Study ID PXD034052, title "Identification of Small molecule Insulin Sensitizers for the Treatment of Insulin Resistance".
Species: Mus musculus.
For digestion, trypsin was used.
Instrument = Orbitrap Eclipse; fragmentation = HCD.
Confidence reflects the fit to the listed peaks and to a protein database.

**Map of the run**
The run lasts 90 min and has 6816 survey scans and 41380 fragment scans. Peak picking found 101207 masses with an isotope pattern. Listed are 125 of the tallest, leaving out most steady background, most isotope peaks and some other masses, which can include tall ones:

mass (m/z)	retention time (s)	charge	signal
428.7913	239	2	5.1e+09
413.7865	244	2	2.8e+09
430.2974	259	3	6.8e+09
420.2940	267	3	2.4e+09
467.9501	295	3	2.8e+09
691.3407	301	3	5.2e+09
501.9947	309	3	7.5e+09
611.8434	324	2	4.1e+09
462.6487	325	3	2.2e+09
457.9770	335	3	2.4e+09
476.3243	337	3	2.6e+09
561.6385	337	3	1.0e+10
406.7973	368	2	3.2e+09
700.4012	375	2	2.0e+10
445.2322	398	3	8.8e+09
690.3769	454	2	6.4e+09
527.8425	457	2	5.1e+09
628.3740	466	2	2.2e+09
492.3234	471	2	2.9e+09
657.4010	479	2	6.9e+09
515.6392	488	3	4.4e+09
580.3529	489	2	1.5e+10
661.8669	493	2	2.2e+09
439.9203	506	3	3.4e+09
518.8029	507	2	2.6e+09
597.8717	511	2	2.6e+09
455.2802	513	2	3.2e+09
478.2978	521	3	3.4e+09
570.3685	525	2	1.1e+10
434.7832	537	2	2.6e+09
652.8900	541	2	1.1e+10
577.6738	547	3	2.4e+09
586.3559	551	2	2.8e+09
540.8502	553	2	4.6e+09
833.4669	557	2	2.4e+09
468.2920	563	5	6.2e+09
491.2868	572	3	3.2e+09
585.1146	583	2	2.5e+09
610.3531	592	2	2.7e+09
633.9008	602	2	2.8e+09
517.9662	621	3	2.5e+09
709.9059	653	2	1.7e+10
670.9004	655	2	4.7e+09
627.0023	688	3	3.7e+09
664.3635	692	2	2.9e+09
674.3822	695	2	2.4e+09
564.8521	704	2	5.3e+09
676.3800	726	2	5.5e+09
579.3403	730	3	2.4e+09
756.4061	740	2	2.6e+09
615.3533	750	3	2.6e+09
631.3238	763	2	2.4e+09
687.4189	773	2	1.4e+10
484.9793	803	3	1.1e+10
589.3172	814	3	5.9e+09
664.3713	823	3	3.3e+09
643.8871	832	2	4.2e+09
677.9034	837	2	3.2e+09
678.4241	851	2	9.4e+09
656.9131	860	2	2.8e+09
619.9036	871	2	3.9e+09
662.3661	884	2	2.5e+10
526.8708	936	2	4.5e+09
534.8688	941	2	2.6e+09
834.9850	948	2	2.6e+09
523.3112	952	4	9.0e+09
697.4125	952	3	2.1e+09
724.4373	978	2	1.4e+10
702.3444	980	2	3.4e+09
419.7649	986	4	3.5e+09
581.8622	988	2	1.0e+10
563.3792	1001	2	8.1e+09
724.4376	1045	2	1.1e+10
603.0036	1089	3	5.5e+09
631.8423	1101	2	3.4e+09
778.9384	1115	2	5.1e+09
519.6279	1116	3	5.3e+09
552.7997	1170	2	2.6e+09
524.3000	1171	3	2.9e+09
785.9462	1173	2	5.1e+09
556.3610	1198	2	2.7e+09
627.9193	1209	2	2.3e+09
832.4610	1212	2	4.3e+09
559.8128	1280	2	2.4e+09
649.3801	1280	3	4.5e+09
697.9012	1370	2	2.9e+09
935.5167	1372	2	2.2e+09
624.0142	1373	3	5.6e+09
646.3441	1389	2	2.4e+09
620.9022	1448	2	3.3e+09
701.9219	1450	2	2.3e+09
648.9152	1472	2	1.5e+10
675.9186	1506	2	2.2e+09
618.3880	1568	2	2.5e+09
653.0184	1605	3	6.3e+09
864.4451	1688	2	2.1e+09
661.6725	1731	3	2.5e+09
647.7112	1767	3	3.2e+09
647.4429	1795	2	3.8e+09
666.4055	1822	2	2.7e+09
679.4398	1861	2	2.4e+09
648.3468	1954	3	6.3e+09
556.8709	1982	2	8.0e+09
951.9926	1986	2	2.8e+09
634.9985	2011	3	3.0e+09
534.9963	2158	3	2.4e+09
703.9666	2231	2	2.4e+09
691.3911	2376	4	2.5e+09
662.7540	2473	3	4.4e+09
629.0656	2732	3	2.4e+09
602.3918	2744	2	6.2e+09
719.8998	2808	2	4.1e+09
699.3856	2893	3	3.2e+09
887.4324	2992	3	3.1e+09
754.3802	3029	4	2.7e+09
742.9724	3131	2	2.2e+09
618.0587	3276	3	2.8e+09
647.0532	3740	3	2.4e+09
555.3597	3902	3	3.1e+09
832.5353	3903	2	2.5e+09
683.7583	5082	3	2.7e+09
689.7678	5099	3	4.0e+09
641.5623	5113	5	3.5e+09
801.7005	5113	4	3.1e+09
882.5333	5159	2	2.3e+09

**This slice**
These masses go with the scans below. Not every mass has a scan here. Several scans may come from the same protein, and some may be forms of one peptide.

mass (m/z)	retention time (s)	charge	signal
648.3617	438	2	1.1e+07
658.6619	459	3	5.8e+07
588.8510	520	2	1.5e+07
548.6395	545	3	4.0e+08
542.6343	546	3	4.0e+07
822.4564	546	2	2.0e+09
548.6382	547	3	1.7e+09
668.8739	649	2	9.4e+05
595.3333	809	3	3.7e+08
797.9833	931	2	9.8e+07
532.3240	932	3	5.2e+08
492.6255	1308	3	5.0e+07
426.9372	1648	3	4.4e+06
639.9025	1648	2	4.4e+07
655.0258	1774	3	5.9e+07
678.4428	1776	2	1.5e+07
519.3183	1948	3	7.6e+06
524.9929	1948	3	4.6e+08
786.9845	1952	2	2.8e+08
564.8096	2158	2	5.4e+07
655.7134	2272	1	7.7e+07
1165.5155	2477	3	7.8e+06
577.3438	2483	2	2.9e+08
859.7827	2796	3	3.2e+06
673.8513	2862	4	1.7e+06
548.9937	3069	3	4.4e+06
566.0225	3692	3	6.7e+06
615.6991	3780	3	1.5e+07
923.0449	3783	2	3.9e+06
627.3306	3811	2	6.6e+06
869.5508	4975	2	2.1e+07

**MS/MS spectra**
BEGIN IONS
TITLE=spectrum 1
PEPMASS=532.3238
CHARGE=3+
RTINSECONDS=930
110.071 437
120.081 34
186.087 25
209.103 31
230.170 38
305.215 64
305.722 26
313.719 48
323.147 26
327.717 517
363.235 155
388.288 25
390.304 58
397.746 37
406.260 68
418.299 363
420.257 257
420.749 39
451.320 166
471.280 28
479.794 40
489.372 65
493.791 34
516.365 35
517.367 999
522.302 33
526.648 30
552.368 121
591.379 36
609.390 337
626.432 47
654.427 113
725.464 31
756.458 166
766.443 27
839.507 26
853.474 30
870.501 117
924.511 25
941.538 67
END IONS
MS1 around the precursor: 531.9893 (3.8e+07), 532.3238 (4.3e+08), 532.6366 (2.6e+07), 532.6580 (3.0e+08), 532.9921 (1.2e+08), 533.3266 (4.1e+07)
Explained peaks: 110.071 = immonium H | 120.081 = immonium F | 186.087 = int. AN | 209.103 = int. HA | 305.215 = cleaved tag | 323.147 = int. HAN | 327.717 = b3(2+) | 363.235 = b4(2+) | 390.304 = a1 | 418.299 = b1 | 420.257 = b5(2+) | 451.320 = y1 | 489.372 = a2 | 493.791 = b6(2+) | 517.367 = b2 | 522.302 = b7(2+) | 526.648 = parent-17(3+) | 552.368 = y2 | 591.379 = y3-18 | 609.390 = y3 | 626.432 = a3 | 654.427 = b3 | 725.464 = b4 | 756.458 = y4 | 839.507 = b5 | 853.474 = y5-17 | 870.501 = y5 | 924.511 = y6-17 | 941.538 = y6
Peptide call: (tmtpro)-LVHANFGTK(tmtpro)
Posterior probability: 99%

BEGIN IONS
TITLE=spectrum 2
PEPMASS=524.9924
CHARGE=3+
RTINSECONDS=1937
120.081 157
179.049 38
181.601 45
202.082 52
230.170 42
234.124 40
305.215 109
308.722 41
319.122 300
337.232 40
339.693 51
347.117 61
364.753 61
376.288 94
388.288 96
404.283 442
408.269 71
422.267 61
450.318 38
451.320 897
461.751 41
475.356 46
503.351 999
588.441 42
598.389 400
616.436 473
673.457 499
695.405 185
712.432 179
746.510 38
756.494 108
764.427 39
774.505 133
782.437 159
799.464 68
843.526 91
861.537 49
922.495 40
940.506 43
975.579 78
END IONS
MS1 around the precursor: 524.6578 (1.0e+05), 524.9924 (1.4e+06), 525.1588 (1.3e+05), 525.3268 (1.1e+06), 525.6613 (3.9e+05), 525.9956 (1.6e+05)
Explained peaks: 120.081 = immonium F | 202.082 = int. SN | 305.215 = cleaved tag | 376.288 = a1 | 404.283 = b1 | 451.320 = y1 | 475.356 = a2 | 503.351 = b2 | 588.441 = a3 | 598.389 = y2 | 616.436 = b3 | 673.457 = b4 | 695.405 = y3-17 | 712.432 = y3 | 746.510 = a5 | 756.494 = b5-18 | 774.505 = b5 | 782.437 = y4-17 | 799.464 = y4 | 843.526 = b6-18 | 861.537 = b6 | 940.506 = y6-17 | 975.579 = b7
Peptide call: (tmtpro)-VVLGTSNFK(tmtpro)
Posterior probability: 99%

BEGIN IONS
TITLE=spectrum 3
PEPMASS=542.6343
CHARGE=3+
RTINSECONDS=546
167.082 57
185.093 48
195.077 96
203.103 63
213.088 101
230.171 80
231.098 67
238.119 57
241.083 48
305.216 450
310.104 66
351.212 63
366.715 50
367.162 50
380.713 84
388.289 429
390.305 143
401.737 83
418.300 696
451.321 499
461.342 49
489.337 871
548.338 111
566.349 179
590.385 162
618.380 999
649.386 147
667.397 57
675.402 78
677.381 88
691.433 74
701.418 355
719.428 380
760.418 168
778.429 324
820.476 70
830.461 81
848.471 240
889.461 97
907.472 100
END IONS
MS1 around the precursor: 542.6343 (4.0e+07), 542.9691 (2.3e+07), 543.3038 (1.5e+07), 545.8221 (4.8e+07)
Explained peaks: 185.093 = int. ET(-h2o)-28 | 195.077 = int. ET(-h2o)-18 | 203.103 = int. ET-28 | 213.088 = int. ET(-h2o) | 231.098 = int. ET | 305.216 = cleaved tag | 380.713 = y4-18(2+) | 390.305 = a1 | 418.300 = b1 | 451.321 = y1 | 461.342 = a2 | 489.337 = b2 | 548.338 = y2-18 | 566.349 = y2 | 590.385 = a3 | 618.380 = b3 | 649.386 = y3 | 691.433 = a4 | 701.418 = b4-18 | 719.428 = b4 | 760.418 = y4-18 | 778.429 = y4 | 820.476 = a5 | 830.461 = b5-18 | 848.471 = b5 | 889.461 = y5-18 | 907.472 = y5
Peptide call: (tmtpro)-LAETEET(-h2o)DK(tmtpro)
Posterior probability: 60%
Lower-ranked matches: (tmtpro)-LAETEE(-h2o)TDK(tmtpro) (30%)
The peaks do not settle the modification site.

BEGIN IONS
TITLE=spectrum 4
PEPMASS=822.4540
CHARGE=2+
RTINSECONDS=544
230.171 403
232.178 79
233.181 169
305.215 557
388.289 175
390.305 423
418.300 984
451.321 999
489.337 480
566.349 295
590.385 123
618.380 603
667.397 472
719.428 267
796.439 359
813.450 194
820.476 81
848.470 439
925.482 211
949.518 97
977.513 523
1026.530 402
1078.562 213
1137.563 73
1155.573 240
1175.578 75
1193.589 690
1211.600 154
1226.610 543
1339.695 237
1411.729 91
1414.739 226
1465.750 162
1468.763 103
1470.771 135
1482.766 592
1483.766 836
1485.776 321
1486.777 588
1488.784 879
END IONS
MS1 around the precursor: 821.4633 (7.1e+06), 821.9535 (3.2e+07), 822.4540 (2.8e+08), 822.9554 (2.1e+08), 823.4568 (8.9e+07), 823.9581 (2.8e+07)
Explained peaks: 305.215 = cleaved tag | 390.305 = a1 | 418.300 = b1 | 451.321 = y1 | 489.337 = b2 | 566.349 = y2 | 590.385 = a3 | 618.380 = b3 | 667.397 = y3 | 719.428 = b4 | 796.439 = y4 | 813.450 = parent-18(2+) | 820.476 = a5 | 848.470 = b5 | 925.482 = y5 | 949.518 = a6 | 977.513 = b6 | 1026.530 = y6 | 1078.562 = b7 | 1137.563 = y7-18 | 1155.573 = y7 | 1175.578 = b8-18 | 1193.589 = b8 | 1226.610 = y8
Peptide call: (tmtpro)-LAETEETDK(tmtpro)
Posterior probability: 99%

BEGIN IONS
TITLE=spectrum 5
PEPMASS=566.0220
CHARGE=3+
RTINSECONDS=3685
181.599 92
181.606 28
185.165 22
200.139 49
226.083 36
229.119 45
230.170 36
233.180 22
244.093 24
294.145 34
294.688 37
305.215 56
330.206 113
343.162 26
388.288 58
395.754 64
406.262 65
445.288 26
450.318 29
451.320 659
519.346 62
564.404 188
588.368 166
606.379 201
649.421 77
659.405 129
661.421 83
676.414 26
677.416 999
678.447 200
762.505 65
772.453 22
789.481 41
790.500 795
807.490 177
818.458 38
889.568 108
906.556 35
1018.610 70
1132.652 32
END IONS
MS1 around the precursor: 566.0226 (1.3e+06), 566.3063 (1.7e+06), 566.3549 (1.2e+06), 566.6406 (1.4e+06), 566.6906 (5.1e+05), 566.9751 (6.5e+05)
Explained peaks: 226.083 = int. EN-18 | 229.119 = int. VE | 244.093 = int. EN | 305.215 = cleaved tag | 343.162 = int. VEN | 406.262 = b1 | 451.320 = y1 | 519.346 = b2 | 564.404 = y2 | 588.368 = b3-18 | 606.379 = b3 | 649.421 = a4 | 659.405 = b4-18 | 661.421 = y3-17 | 677.416 = b4 | 678.447 = y3 | 762.505 = a5 | 789.481 = y4-18 | 790.500 = b5 | 807.490 = y4 | 889.568 = b6 | 906.556 = y5 | 1018.610 = b7 | 1132.652 = b8
Peptide call: (tmtpro)-TLSALVENLK(tmtpro)
Posterior probability: 99%

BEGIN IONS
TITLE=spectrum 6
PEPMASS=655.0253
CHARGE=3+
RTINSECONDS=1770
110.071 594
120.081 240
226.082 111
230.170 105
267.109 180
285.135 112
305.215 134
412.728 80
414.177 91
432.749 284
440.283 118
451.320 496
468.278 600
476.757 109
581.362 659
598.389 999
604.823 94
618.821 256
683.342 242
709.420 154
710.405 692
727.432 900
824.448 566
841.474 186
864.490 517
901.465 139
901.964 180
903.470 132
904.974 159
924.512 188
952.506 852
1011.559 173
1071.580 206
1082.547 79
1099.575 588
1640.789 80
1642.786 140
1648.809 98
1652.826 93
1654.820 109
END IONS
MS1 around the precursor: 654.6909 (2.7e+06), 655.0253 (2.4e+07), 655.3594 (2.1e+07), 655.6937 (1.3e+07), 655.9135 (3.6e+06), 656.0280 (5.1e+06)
Explained peaks: 110.071 = immonium H | 120.081 = immonium F | 267.109 = int. HE | 285.135 = int. FH | 305.215 = cleaved tag | 414.177 = int. FHE | 432.749 = y4(2+) | 440.283 = a1 | 451.320 = y1 | 468.278 = b1 | 581.362 = b2 | 598.389 = y2 | 618.821 = b7(2+) | 683.342 = b8(2+) | 709.420 = y3-18 | 710.405 = b3 | 727.432 = y3 | 824.448 = b4 | 864.490 = y4 | 924.512 = a5 | 952.506 = b5 | 1011.559 = y5 | 1071.580 = a6 | 1082.547 = b6-17 | 1099.575 = b6
Peptide call: (tmtpro)-YIENQFHEFK(tmtpro)
Posterior probability: 99%

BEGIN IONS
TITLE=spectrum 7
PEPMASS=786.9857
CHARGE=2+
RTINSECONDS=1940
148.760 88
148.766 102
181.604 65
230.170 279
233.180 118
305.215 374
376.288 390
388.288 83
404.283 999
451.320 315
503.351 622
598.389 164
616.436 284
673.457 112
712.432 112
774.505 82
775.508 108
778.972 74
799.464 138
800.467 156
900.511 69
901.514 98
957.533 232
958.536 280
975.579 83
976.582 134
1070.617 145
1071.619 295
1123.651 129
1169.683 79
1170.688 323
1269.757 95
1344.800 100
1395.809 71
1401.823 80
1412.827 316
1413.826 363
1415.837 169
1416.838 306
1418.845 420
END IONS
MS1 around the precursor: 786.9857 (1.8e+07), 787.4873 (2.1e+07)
The same neutral mass as scan 2, in a different charge state and at about the same time. Shared peaks include scan 2's b3, b4, b5, b7, y1, y2, y3 and y4.
Explained peaks: 305.215 = cleaved tag | 376.288 = a1 | 404.283 = b1 | 451.320 = y1 | 503.351 = b2 | 598.389 = y2 | 616.436 = b3 | 673.457 = b4 | 712.432 = y3 | 774.505 = b5 | 799.464 = y4 | 900.511 = y5 | 957.533 = y6 | 958.536 = y6 13C | 975.579 = b7 | 1070.617 = y7 | 1169.683 = y8
Peptide call: (tmtpro)-VVLGTSNFK(tmtpro)
Posterior probability: 99%

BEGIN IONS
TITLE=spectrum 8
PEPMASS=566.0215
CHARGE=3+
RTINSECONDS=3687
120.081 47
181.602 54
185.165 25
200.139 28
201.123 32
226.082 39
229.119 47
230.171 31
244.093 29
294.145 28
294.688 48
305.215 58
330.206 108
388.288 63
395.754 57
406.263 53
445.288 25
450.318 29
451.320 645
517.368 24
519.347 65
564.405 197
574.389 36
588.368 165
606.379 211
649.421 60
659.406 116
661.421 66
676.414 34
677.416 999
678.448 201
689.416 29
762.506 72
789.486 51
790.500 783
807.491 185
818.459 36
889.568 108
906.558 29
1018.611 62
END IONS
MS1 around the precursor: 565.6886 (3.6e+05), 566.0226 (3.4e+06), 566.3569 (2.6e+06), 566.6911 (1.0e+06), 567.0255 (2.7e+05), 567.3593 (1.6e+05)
Same precursor as scan 5 and at about the same time. The peaks in common include that scan's b5, b6, b7, y1, y2, y3, y4 and y5.
Explained peaks: 201.123 = int. LS | 226.082 = int. EN-18 | 229.119 = int. VE | 244.093 = int. EN | 305.215 = cleaved tag | 406.263 = b1 | 451.320 = y1 | 519.347 = b2 | 564.405 = y2 | 588.368 = b3-18 | 606.379 = b3 | 649.421 = a4 | 659.406 = b4-18 | 661.421 = y3-17 | 677.416 = b4 | 678.448 = y3 | 762.506 = a5 | 789.486 = y4-18 | 790.500 = b5 | 807.491 = y4 | 889.568 = b6 | 906.558 = y5 | 1018.611 = b7
Peptide call: (tmtpro)-TLSALVENLK(tmtpro)
Posterior probability: 99%

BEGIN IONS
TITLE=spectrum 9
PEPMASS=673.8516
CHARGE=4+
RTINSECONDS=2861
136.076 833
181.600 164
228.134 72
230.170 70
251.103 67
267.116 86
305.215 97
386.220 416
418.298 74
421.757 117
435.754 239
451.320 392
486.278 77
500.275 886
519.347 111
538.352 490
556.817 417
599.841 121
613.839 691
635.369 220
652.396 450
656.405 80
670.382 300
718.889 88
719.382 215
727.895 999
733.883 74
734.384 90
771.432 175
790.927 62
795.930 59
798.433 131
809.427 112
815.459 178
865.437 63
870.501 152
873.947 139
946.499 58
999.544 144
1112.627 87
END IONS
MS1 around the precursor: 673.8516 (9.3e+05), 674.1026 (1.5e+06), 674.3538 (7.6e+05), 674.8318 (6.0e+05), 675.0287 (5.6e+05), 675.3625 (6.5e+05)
Explained peaks: 136.076 = immonium Y | 228.134 = int. LN | 305.215 = cleaved tag | 386.220 = b4(2+) | 418.298 = b1 | 435.754 = b5(2+) | 451.320 = y1 | 500.275 = b6(2+) | 519.347 = b2 | 538.352 = y2 | 556.817 = b7(2+) | 613.839 = b8(2+) | 635.369 = y3-17 | 652.396 = y3 | 656.405 = b3 | 670.382 = b9(2+) | 718.889 = b10-18(2+) | 719.382 = b10-17(2+) | 727.895 = b10(2+) | 771.432 = b4 | 798.433 = y4-17 | 809.427 = b11(2+) | 815.459 = y4 | 865.437 = b12-17(2+) | 870.501 = b5 | 873.947 = b12(2+) | 946.499 = y5 | 999.544 = b6 | 1112.627 = b7
Peptide call: (tmtpro)-LTHDVELNLDYEMYNSK(tmtpro)
Posterior probability: 99%

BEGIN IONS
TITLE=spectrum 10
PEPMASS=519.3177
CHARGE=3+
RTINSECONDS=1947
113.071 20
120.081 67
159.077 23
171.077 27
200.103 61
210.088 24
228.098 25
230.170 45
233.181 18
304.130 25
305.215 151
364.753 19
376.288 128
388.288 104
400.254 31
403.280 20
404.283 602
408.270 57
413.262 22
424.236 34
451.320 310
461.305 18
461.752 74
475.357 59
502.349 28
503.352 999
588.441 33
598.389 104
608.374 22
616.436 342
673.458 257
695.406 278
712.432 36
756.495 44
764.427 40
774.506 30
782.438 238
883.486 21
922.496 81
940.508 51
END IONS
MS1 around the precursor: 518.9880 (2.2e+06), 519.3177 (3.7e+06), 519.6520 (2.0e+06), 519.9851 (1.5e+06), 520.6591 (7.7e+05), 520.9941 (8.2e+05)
Compared with scan 2, the neutral mass is about 17.02 Da lighter. Recurring here: scan 2's b1, b2, b3, b4, b5, y1 and y2. Shifted by that mass: scan 2's y3 to 695.406, y4 to 782.438.
Explained peaks: 120.081 = immonium F | 159.077 = int. GT | 305.215 = cleaved tag | 376.288 = a1 | 404.283 = b1 | 451.320 = y1 | 461.752 = y6-18(2+) | 475.357 = a2 | 503.352 = b2 | 588.441 = a3 | 598.389 = y2 | 616.436 = b3 | 673.458 = b4 | 695.406 = y3 | 756.495 = b5-18 | 764.427 = y4-18 | 774.506 = b5 | 782.438 = y4 | 883.486 = y5 | 922.496 = y6-18 | 940.508 = y6
Peptide call: (tmtpro)-VVLGTSN(-nh3)FK(tmtpro)
Posterior probability: 70%
Lower-ranked matches: another sequence or form (30%)

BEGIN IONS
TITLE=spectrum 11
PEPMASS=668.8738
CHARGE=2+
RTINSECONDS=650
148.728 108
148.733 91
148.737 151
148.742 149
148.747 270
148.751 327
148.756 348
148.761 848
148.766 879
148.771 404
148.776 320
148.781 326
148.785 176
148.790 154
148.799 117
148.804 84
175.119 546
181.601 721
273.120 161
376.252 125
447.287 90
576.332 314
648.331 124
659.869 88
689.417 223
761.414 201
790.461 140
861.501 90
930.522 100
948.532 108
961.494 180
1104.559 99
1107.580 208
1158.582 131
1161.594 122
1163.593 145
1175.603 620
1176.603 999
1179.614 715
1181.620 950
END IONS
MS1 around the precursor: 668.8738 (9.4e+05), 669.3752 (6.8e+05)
Explained peaks: 175.119 = y1 | 273.120 = y2-17 | 376.252 = b1 | 447.287 = b2 | 576.332 = b3 | 648.331 = y6 | 659.869 = parent-18(2+) | 689.417 = b4 | 761.414 = y7 | 790.461 = b5 | 861.501 = b6 | 930.522 = b7-18 | 948.532 = b7 | 961.494 = y9
Peptide call: (tmtpro)-AAEITASVDR
Posterior probability: 99%

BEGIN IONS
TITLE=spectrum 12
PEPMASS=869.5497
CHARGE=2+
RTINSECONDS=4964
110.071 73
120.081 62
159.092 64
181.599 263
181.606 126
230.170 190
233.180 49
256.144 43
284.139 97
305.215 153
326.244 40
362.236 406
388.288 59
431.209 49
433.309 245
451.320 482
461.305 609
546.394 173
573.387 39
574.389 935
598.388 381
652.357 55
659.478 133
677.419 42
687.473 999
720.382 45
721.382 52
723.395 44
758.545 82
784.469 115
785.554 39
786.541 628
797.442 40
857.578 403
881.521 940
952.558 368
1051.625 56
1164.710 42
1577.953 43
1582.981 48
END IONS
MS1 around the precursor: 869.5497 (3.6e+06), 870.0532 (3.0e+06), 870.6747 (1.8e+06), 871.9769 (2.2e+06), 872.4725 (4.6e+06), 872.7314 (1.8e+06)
Explained peaks: 120.081 = immonium F | 159.092 = immonium W | 256.144 = int. PW-28 | 284.139 = int. PW | 305.215 = cleaved tag | 326.244 = int. VLL | 362.236 = b1 | 431.209 = int. PWF | 433.309 = a2 | 451.320 = y1 | 461.305 = b2 | 546.394 = a3 | 574.389 = b3 | 598.388 = y2 | 659.478 = a4 | 687.473 = b4 | 758.545 = a5 | 784.469 = y3 | 786.541 = b5 | 857.578 = b6 | 881.521 = y4 | 952.558 = y5 | 1051.625 = y6 | 1164.710 = y7
Peptide call: (tmtpro)-GVLLVAPWFK(tmtpro)
Posterior probability: 99%

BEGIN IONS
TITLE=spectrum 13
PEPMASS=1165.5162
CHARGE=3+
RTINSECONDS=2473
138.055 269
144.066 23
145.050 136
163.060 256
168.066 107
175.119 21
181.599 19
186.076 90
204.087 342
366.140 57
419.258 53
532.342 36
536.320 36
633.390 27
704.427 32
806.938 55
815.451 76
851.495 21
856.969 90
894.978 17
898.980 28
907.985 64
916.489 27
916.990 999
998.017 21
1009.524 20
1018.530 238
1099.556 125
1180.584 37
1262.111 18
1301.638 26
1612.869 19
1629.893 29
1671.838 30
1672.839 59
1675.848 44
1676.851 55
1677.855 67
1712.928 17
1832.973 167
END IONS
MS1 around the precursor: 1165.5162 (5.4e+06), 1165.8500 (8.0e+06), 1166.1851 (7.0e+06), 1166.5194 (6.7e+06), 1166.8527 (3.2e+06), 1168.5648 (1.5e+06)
Explained peaks: 138.055 = HexNAc fragment oxonium | 144.066 = HexNAc fragment oxonium | 168.066 = HexNAc-2H2O oxonium | 175.119 = y1 | 186.076 = HexNAc-H2O oxonium | 204.087 = HexNAc oxonium | 366.140 = HexHexNAc oxonium | 419.258 = b1 | 532.342 = b2 | 536.320 = y4 | 633.390 = b3 | 704.427 = b4 | 815.451 = Y0(2+) | 851.495 = b5 | 916.990 = Y1(2+) | 1018.530 = Y2(2+) | 1099.556 = Y3(2+) | 1180.584 = Y4(2+) | 1629.893 = Y0 | 1832.973 = Y1
Peptide call: (tmtpro)-NITAFNETLFR plus an N-glycan of composition HexNAc2Hex9 (+1864.634 Da), site not determined
Posterior probability: 90%

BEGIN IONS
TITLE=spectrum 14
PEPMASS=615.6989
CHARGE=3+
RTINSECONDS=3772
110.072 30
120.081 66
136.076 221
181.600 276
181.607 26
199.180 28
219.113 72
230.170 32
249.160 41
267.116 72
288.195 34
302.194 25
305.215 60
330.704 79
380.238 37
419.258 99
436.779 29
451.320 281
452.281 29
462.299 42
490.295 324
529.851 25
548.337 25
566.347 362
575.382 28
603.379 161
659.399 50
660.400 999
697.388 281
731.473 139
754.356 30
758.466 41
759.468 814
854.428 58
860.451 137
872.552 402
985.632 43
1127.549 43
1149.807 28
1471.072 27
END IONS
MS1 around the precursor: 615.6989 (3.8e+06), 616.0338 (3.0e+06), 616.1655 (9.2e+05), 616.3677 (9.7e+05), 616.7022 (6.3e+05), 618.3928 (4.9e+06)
Explained peaks: 136.076 = immonium Y | 305.215 = cleaved tag | 419.258 = b1 | 451.320 = y1 | 462.299 = a2 | 490.295 = b2 | 548.337 = y2-18 | 566.347 = y2 | 575.382 = a3 | 603.379 = b3 | 660.400 = b4 | 697.388 = y3 | 731.473 = a5 | 759.468 = b5 | 860.451 = y4 | 872.552 = b6 | 985.632 = b7
Peptide call: (tmtpro)-NAIGVLIYMDK(tmtpro)
Posterior probability: 99%

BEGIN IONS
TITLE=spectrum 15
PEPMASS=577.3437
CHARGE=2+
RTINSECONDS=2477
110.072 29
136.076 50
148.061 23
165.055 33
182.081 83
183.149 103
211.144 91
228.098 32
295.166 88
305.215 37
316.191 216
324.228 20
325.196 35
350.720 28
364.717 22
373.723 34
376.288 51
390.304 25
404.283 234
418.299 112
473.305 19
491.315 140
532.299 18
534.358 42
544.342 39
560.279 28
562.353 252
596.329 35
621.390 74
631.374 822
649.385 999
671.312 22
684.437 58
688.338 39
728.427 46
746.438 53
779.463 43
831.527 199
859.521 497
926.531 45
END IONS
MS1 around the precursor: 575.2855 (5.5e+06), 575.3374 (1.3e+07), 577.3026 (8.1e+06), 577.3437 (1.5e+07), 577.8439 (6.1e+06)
Explained peaks: 136.076 = immonium Y | 182.081 = y1 | 183.149 = int. PL-28 | 211.144 = int. PL | 295.166 = y2 | 305.215 = cleaved tag | 324.228 = int. PLL | 376.288 = a1 | 404.283 = b1 | 473.305 = b2-18 | 491.315 = b2 | 534.358 = a3 | 544.342 = b3-18 | 562.353 = b3 | 621.390 = a4 | 631.374 = b4-18 | 649.385 = b4 | 728.427 = b5-18 | 746.438 = b5 | 831.527 = a6 | 859.521 = b6
Peptide call: (tmtpro)-VSASPLLY
Posterior probability: 99%

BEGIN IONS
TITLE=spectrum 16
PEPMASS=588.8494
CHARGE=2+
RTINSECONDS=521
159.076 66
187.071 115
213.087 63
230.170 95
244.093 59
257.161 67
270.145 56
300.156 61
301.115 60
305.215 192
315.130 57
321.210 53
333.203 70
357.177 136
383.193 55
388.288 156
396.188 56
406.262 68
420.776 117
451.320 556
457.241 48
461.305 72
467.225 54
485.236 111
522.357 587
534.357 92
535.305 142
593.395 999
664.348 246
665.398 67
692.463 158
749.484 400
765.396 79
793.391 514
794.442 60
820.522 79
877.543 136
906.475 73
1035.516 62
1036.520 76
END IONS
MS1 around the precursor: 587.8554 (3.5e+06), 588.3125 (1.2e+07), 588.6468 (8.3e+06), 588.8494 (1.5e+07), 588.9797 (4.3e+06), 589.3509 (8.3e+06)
Explained peaks: 159.076 = a2 | 187.071 = b2 | 300.156 = b3 | 305.215 = cleaved tag | 357.177 = b4 | 451.320 = y1 | 457.241 = a6 | 467.225 = b6-18 | 485.236 = b6 | 522.357 = y2 | 593.395 = y3 | 692.463 = y4 | 749.484 = y5 | 820.522 = y6 | 877.543 = y7
Peptide call: DALGAGVAAK(tmtpro)
Posterior probability: 99%

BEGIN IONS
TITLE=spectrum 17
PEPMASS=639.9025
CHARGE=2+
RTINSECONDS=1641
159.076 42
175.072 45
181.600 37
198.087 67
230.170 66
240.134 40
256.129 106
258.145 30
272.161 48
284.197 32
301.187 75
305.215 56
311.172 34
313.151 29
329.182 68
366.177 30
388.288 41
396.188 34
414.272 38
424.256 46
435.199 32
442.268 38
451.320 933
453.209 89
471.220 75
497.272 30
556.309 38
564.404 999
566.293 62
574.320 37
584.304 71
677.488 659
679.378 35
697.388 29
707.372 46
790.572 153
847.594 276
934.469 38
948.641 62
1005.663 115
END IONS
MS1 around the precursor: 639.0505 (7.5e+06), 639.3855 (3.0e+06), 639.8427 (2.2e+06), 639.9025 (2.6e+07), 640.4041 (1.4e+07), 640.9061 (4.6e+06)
Explained peaks: 159.076 = int. GT | 175.072 = b2 | 240.134 = int. VGT-18 | 256.129 = b3-18 | 258.145 = int. VGT | 272.161 = int. TGL | 284.197 = int. GLL | 305.215 = cleaved tag | 313.151 = b4-18 | 329.182 = int. GTGL | 451.320 = y1 | 471.220 = b6-18 | 564.404 = y2 | 584.304 = b7-18 | 677.488 = y3 | 697.388 = b8-18 | 790.572 = y4 | 847.594 = y5 | 948.641 = y6 | 1005.663 = y7
Peptide call: SSVGTGLLLK(tmtpro)
Posterior probability: 99%

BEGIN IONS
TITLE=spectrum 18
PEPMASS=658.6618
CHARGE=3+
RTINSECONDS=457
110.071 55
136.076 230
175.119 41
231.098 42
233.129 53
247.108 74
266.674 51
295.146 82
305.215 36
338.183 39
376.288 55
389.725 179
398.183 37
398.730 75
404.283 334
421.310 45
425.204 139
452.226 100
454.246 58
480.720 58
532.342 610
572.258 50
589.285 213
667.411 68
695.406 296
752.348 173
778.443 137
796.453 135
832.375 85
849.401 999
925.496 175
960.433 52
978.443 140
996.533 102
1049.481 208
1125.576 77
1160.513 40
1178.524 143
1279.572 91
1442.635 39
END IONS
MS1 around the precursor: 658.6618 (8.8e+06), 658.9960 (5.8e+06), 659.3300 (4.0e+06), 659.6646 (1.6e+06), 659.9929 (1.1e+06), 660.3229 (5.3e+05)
Explained peaks: 110.071 = immonium H | 136.076 = immonium Y | 175.119 = y1 | 231.098 = int. TE | 295.146 = y4(2+) | 305.215 = cleaved tag | 338.183 = y2 | 376.288 = a1 | 398.183 = int. PYH | 404.283 = b1 | 425.204 = y6(2+) | 452.226 = y3 | 480.720 = y7-18(2+) | 532.342 = b2 | 572.258 = y4-17 | 589.285 = y4 | 667.411 = a3 | 695.406 = b3 | 752.348 = y5 | 778.443 = b4-18 | 796.453 = b4 | 832.375 = y6-17 | 849.401 = y6 | 925.496 = b5 | 960.433 = y7-18 | 978.443 = y7 | 996.533 = b6 | 1049.481 = y8 | 1125.576 = b7 | 1160.513 = y9-18 | 1178.524 = y9 | 1279.572 = y10 | 1442.635 = y11
Peptide call: (tmtpro)-VQYTEAEPYHNYR
Posterior probability: 99%

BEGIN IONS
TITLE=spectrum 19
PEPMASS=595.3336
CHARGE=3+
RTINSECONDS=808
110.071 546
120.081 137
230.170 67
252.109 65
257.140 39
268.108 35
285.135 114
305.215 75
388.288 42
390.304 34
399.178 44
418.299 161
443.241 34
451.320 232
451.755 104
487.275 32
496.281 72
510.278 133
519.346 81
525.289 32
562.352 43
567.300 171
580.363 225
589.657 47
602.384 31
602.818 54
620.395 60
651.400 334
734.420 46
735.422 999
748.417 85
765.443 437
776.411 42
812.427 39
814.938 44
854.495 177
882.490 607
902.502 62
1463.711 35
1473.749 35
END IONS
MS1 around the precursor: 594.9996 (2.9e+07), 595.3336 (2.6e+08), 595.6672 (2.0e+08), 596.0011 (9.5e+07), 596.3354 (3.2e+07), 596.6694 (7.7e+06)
Explained peaks: 110.071 = immonium H | 120.081 = immonium F | 252.109 = int. HN | 257.140 = int. FH-28 | 285.135 = int. FH | 305.215 = cleaved tag | 390.304 = a1 | 399.178 = int. FHN | 418.299 = b1 | 443.241 = y5-17(2+) | 451.320 = y1 | 451.755 = y5(2+) | 510.278 = b6(2+) | 519.346 = b2 | 525.289 = y6(2+) | 562.352 = y2-18 | 567.300 = b7(2+) | 580.363 = y2 | 589.657 = parent-17(3+) | 602.384 = b3-18 | 602.818 = b8(2+) | 620.395 = b3 | 651.400 = y3 | 735.422 = b4 | 748.417 = y4-17 | 765.443 = y4 | 854.495 = a5 | 882.490 = b5 | 902.502 = y5
Peptide call: (tmtpro)-LTTDFHNAEK(tmtpro)
Posterior probability: 99%

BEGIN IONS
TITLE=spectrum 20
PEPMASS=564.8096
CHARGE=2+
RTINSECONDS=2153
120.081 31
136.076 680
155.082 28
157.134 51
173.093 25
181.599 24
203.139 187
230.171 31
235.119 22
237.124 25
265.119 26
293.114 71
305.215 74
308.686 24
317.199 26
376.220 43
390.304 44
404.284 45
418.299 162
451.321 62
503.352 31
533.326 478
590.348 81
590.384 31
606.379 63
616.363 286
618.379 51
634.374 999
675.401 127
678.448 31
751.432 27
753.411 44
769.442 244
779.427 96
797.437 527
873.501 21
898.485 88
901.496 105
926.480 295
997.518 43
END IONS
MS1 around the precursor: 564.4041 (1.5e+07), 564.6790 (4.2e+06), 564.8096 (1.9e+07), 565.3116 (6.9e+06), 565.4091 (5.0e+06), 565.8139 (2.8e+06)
Explained peaks: 136.076 = immonium Y | 203.139 = y2 | 237.124 = int. TY-28 | 265.119 = int. TY | 293.114 = int. YE | 305.215 = cleaved tag | 390.304 = a1 | 418.299 = b1 | 533.326 = b2 | 606.379 = a3 | 616.363 = b3-18 | 634.374 = b3 | 769.442 = a4 | 779.427 = b4-18 | 797.437 = b4 | 898.485 = a5 | 926.480 = b5 | 997.518 = b6
Peptide call: (tmtpro)-LDTYEAL
Posterior probability: 99%

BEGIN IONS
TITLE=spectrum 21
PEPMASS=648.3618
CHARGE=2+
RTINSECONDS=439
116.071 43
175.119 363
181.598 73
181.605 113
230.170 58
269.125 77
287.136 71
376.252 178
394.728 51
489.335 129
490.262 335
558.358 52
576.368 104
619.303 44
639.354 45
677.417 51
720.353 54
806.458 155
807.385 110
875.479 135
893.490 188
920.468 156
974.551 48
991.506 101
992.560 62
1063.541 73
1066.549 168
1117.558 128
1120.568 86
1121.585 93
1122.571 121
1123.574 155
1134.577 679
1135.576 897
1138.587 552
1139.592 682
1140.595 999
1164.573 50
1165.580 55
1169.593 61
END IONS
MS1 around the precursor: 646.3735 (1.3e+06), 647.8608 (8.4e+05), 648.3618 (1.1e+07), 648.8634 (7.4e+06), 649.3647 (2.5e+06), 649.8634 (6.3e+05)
Explained peaks: 175.119 = y1 | 287.136 = y2-17 | 376.252 = b1 | 489.335 = b2 | 490.262 = y4 | 558.358 = b3-18 | 576.368 = b3 | 619.303 = y5 | 639.354 = parent-18(2+) | 677.417 = b4 | 720.353 = y6 | 806.458 = b5 | 807.385 = y7 | 875.479 = b6-18 | 893.490 = b6 | 920.468 = y8 | 974.551 = b7-18 | 992.560 = b7
Peptide call: (tmtpro)-ALSTESVER
Posterior probability: 99%

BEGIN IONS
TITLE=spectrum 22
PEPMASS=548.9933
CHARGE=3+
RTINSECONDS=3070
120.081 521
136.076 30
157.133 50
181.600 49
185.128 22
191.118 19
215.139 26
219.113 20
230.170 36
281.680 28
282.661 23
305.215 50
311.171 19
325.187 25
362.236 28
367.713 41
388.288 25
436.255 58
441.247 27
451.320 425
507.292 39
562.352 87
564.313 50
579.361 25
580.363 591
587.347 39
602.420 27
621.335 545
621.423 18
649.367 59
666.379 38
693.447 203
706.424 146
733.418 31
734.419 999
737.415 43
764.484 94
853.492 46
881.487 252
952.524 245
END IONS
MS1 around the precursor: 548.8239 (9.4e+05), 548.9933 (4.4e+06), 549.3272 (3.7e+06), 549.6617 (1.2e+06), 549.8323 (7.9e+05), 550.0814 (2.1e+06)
Explained peaks: 120.081 = immonium F | 157.133 = int. AI-28 | 185.128 = int. AI | 191.118 = int. FA-28 | 219.113 = int. FA | 281.680 = y2-18(2+) | 305.215 = cleaved tag | 436.255 = b1 | 451.320 = y1 | 507.292 = b2 | 562.352 = y2-18 | 564.313 = b3 | 580.363 = y2 | 621.335 = b4 | 693.447 = y3 | 706.424 = a5 | 734.419 = b5 | 764.484 = y4 | 853.492 = a6 | 881.487 = b6 | 952.524 = b7
Peptide call: (tmtpro)-MAGGLFAIEK(tmtpro)
Posterior probability: 99%

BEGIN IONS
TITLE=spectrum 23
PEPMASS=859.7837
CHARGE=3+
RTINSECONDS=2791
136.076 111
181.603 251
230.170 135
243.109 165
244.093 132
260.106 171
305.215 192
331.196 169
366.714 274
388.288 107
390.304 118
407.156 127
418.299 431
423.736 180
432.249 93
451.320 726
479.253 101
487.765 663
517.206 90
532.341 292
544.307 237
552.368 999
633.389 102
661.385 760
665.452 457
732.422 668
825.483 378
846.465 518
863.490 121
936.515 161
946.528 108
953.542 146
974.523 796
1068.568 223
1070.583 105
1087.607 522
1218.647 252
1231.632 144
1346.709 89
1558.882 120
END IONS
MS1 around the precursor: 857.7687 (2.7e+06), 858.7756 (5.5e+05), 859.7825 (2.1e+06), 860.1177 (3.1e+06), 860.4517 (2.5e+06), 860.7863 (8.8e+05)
Explained peaks: 136.076 = immonium Y | 243.109 = int. NQ | 244.093 = int. NE | 260.106 = int. MQ | 305.215 = cleaved tag | 390.304 = a1 | 407.156 = int. QYD | 418.299 = b1 | 451.320 = y1 | 517.206 = int. DQC(cam)L | 532.341 = b2 | 552.368 = y2 | 633.389 = a3 | 661.385 = b3 | 665.452 = y3 | 732.422 = b4 | 825.483 = y4 | 846.465 = b5 | 936.515 = y5-17 | 946.528 = a6 | 953.542 = y5 | 974.523 = b6 | 1068.568 = y6 | 1070.583 = b7-17 | 1087.607 = b7 | 1218.647 = b8 | 1231.632 = y7 | 1346.709 = b9
Peptide call: (tmtpro)-INEANQLMQYDQC(cam)LTK(tmtpro)
Posterior probability: 99%

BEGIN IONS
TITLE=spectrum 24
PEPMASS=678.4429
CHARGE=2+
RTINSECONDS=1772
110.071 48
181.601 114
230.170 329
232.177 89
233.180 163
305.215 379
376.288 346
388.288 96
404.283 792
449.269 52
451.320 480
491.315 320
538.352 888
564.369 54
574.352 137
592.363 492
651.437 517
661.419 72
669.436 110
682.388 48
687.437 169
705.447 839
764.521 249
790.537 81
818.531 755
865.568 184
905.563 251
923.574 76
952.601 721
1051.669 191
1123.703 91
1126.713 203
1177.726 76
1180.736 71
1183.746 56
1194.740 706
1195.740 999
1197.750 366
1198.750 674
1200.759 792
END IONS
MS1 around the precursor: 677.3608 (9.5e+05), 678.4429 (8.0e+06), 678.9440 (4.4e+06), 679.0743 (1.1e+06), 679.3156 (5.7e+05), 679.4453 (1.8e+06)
Explained peaks: 305.215 = cleaved tag | 376.288 = a1 | 404.283 = b1 | 451.320 = y1 | 491.315 = b2 | 538.352 = y2 | 564.369 = a3 | 574.352 = b3-18 | 592.363 = b3 | 651.437 = y3 | 669.436 = parent-18(2+) | 687.437 = b4-18 | 705.447 = b4 | 764.521 = y4 | 790.537 = a5 | 818.531 = b5 | 865.568 = y5 | 905.563 = b6 | 952.601 = y6
Peptide call: (tmtpro)-VSTLISK(tmtpro)
Posterior probability: 99%

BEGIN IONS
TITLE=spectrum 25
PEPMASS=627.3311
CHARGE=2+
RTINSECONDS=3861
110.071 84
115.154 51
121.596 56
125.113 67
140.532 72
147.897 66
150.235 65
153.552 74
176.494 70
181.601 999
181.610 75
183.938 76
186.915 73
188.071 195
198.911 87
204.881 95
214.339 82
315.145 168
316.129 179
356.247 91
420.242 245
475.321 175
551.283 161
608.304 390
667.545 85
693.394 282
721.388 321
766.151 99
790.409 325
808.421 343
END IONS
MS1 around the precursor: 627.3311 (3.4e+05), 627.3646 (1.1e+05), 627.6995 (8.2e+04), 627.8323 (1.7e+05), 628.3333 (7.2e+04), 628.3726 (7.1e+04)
Explained peaks: 315.145 = y2-18 | 316.129 = y2-17 | 420.242 = b1 | 551.283 = b2 | 608.304 = b3 | 693.394 = a4 | 721.388 = b4 | 790.409 = b5-18 | 808.421 = b5
Peptide call: (tmtpro)-DMGLSLQW
Posterior probability: 98%

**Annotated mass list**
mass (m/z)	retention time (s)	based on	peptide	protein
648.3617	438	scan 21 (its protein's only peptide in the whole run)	(tmtpro)-ALSTESVER	Pdk1 (rests on one peptide)
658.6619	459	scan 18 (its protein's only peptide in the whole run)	(tmtpro)-VQYTEAEPYHNYR	Zc3h18 (rests on one peptide)
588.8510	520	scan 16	DALGAGVAAK(tmtpro)	Tfrc
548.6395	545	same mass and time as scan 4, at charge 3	(tmtpro)-LAETEETDK(tmtpro)	Tfrc
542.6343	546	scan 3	(tmtpro)-LAETEET(-h2o)DK(tmtpro) (site uncertain)	Tfrc
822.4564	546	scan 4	(tmtpro)-LAETEETDK(tmtpro)	Tfrc
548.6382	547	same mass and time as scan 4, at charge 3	(tmtpro)-LAETEETDK(tmtpro)	Tfrc
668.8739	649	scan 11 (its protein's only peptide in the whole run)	(tmtpro)-AAEITASVDR	Tspan11 (rests on one peptide)
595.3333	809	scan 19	(tmtpro)-LTTDFHNAEK(tmtpro)	Tfrc
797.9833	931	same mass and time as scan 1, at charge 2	(tmtpro)-LVHANFGTK(tmtpro)	Tfrc
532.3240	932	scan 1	(tmtpro)-LVHANFGTK(tmtpro)	Tfrc
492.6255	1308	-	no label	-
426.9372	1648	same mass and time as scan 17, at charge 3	SSVGTGLLLK(tmtpro)	Tfrc
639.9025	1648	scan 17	SSVGTGLLLK(tmtpro)	Tfrc
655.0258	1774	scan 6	(tmtpro)-YIENQFHEFK(tmtpro)	Tfrc
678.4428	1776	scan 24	(tmtpro)-VSTLISK(tmtpro)	Ipo9
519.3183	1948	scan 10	(tmtpro)-VVLGTSN(-nh3)FK(tmtpro) (uncertain)	Tfrc, if the peptide is right
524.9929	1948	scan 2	(tmtpro)-VVLGTSNFK(tmtpro)	Tfrc
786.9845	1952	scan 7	(tmtpro)-VVLGTSNFK(tmtpro)	Tfrc
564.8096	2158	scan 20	(tmtpro)-LDTYEAL	Tfrc
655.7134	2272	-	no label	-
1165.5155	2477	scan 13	(tmtpro)-NITAFNETLFR + an N-glycan of composition HexNAc2Hex9 (+1864.634 Da) (site open)	Tfrc
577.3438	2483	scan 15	(tmtpro)-VSASPLLY	Tfrc
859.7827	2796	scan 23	(tmtpro)-INEANQLMQYDQC(cam)LTK(tmtpro)	Galnt7
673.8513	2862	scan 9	(tmtpro)-LTHDVELNLDYEMYNSK(tmtpro)	Tfrc
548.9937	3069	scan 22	(tmtpro)-MAGGLFAIEK(tmtpro)	Galnt7
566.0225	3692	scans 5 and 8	(tmtpro)-TLSALVENLK(tmtpro)	Tfrc
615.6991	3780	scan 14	(tmtpro)-NAIGVLIYMDK(tmtpro)	Tfrc
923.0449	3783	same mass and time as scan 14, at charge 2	(tmtpro)-NAIGVLIYMDK(tmtpro)	Tfrc
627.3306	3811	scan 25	(tmtpro)-DMGLSLQW	Tfrc
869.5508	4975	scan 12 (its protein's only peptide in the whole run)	(tmtpro)-GVLLVAPWFK(tmtpro)	Slc23a2 (rests on one peptide)

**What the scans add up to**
- Scans 1, 2, 3, 4, 5, 6, 7, 8, 9, 13, 14, 15, 16, 17, 19, 20 and 25: 14 peptides of Transferrin receptor protein 1 (Tfrc, Q62351). These scans cover residues 101-109, 170-179, 234-242, 277-287, 412-431, 490-506, 573-579, 604-620, 637-644, 659-668, 711-720 and 725-735 of its 763 residues. Scan 10 may belong here too.
- Scans 22 and 23: 2 peptides of N-acetylgalactosaminyltransferase 7 (Galnt7, Q80VA0). These scans cover residues 387-396 and 573-588 of its 657 residues.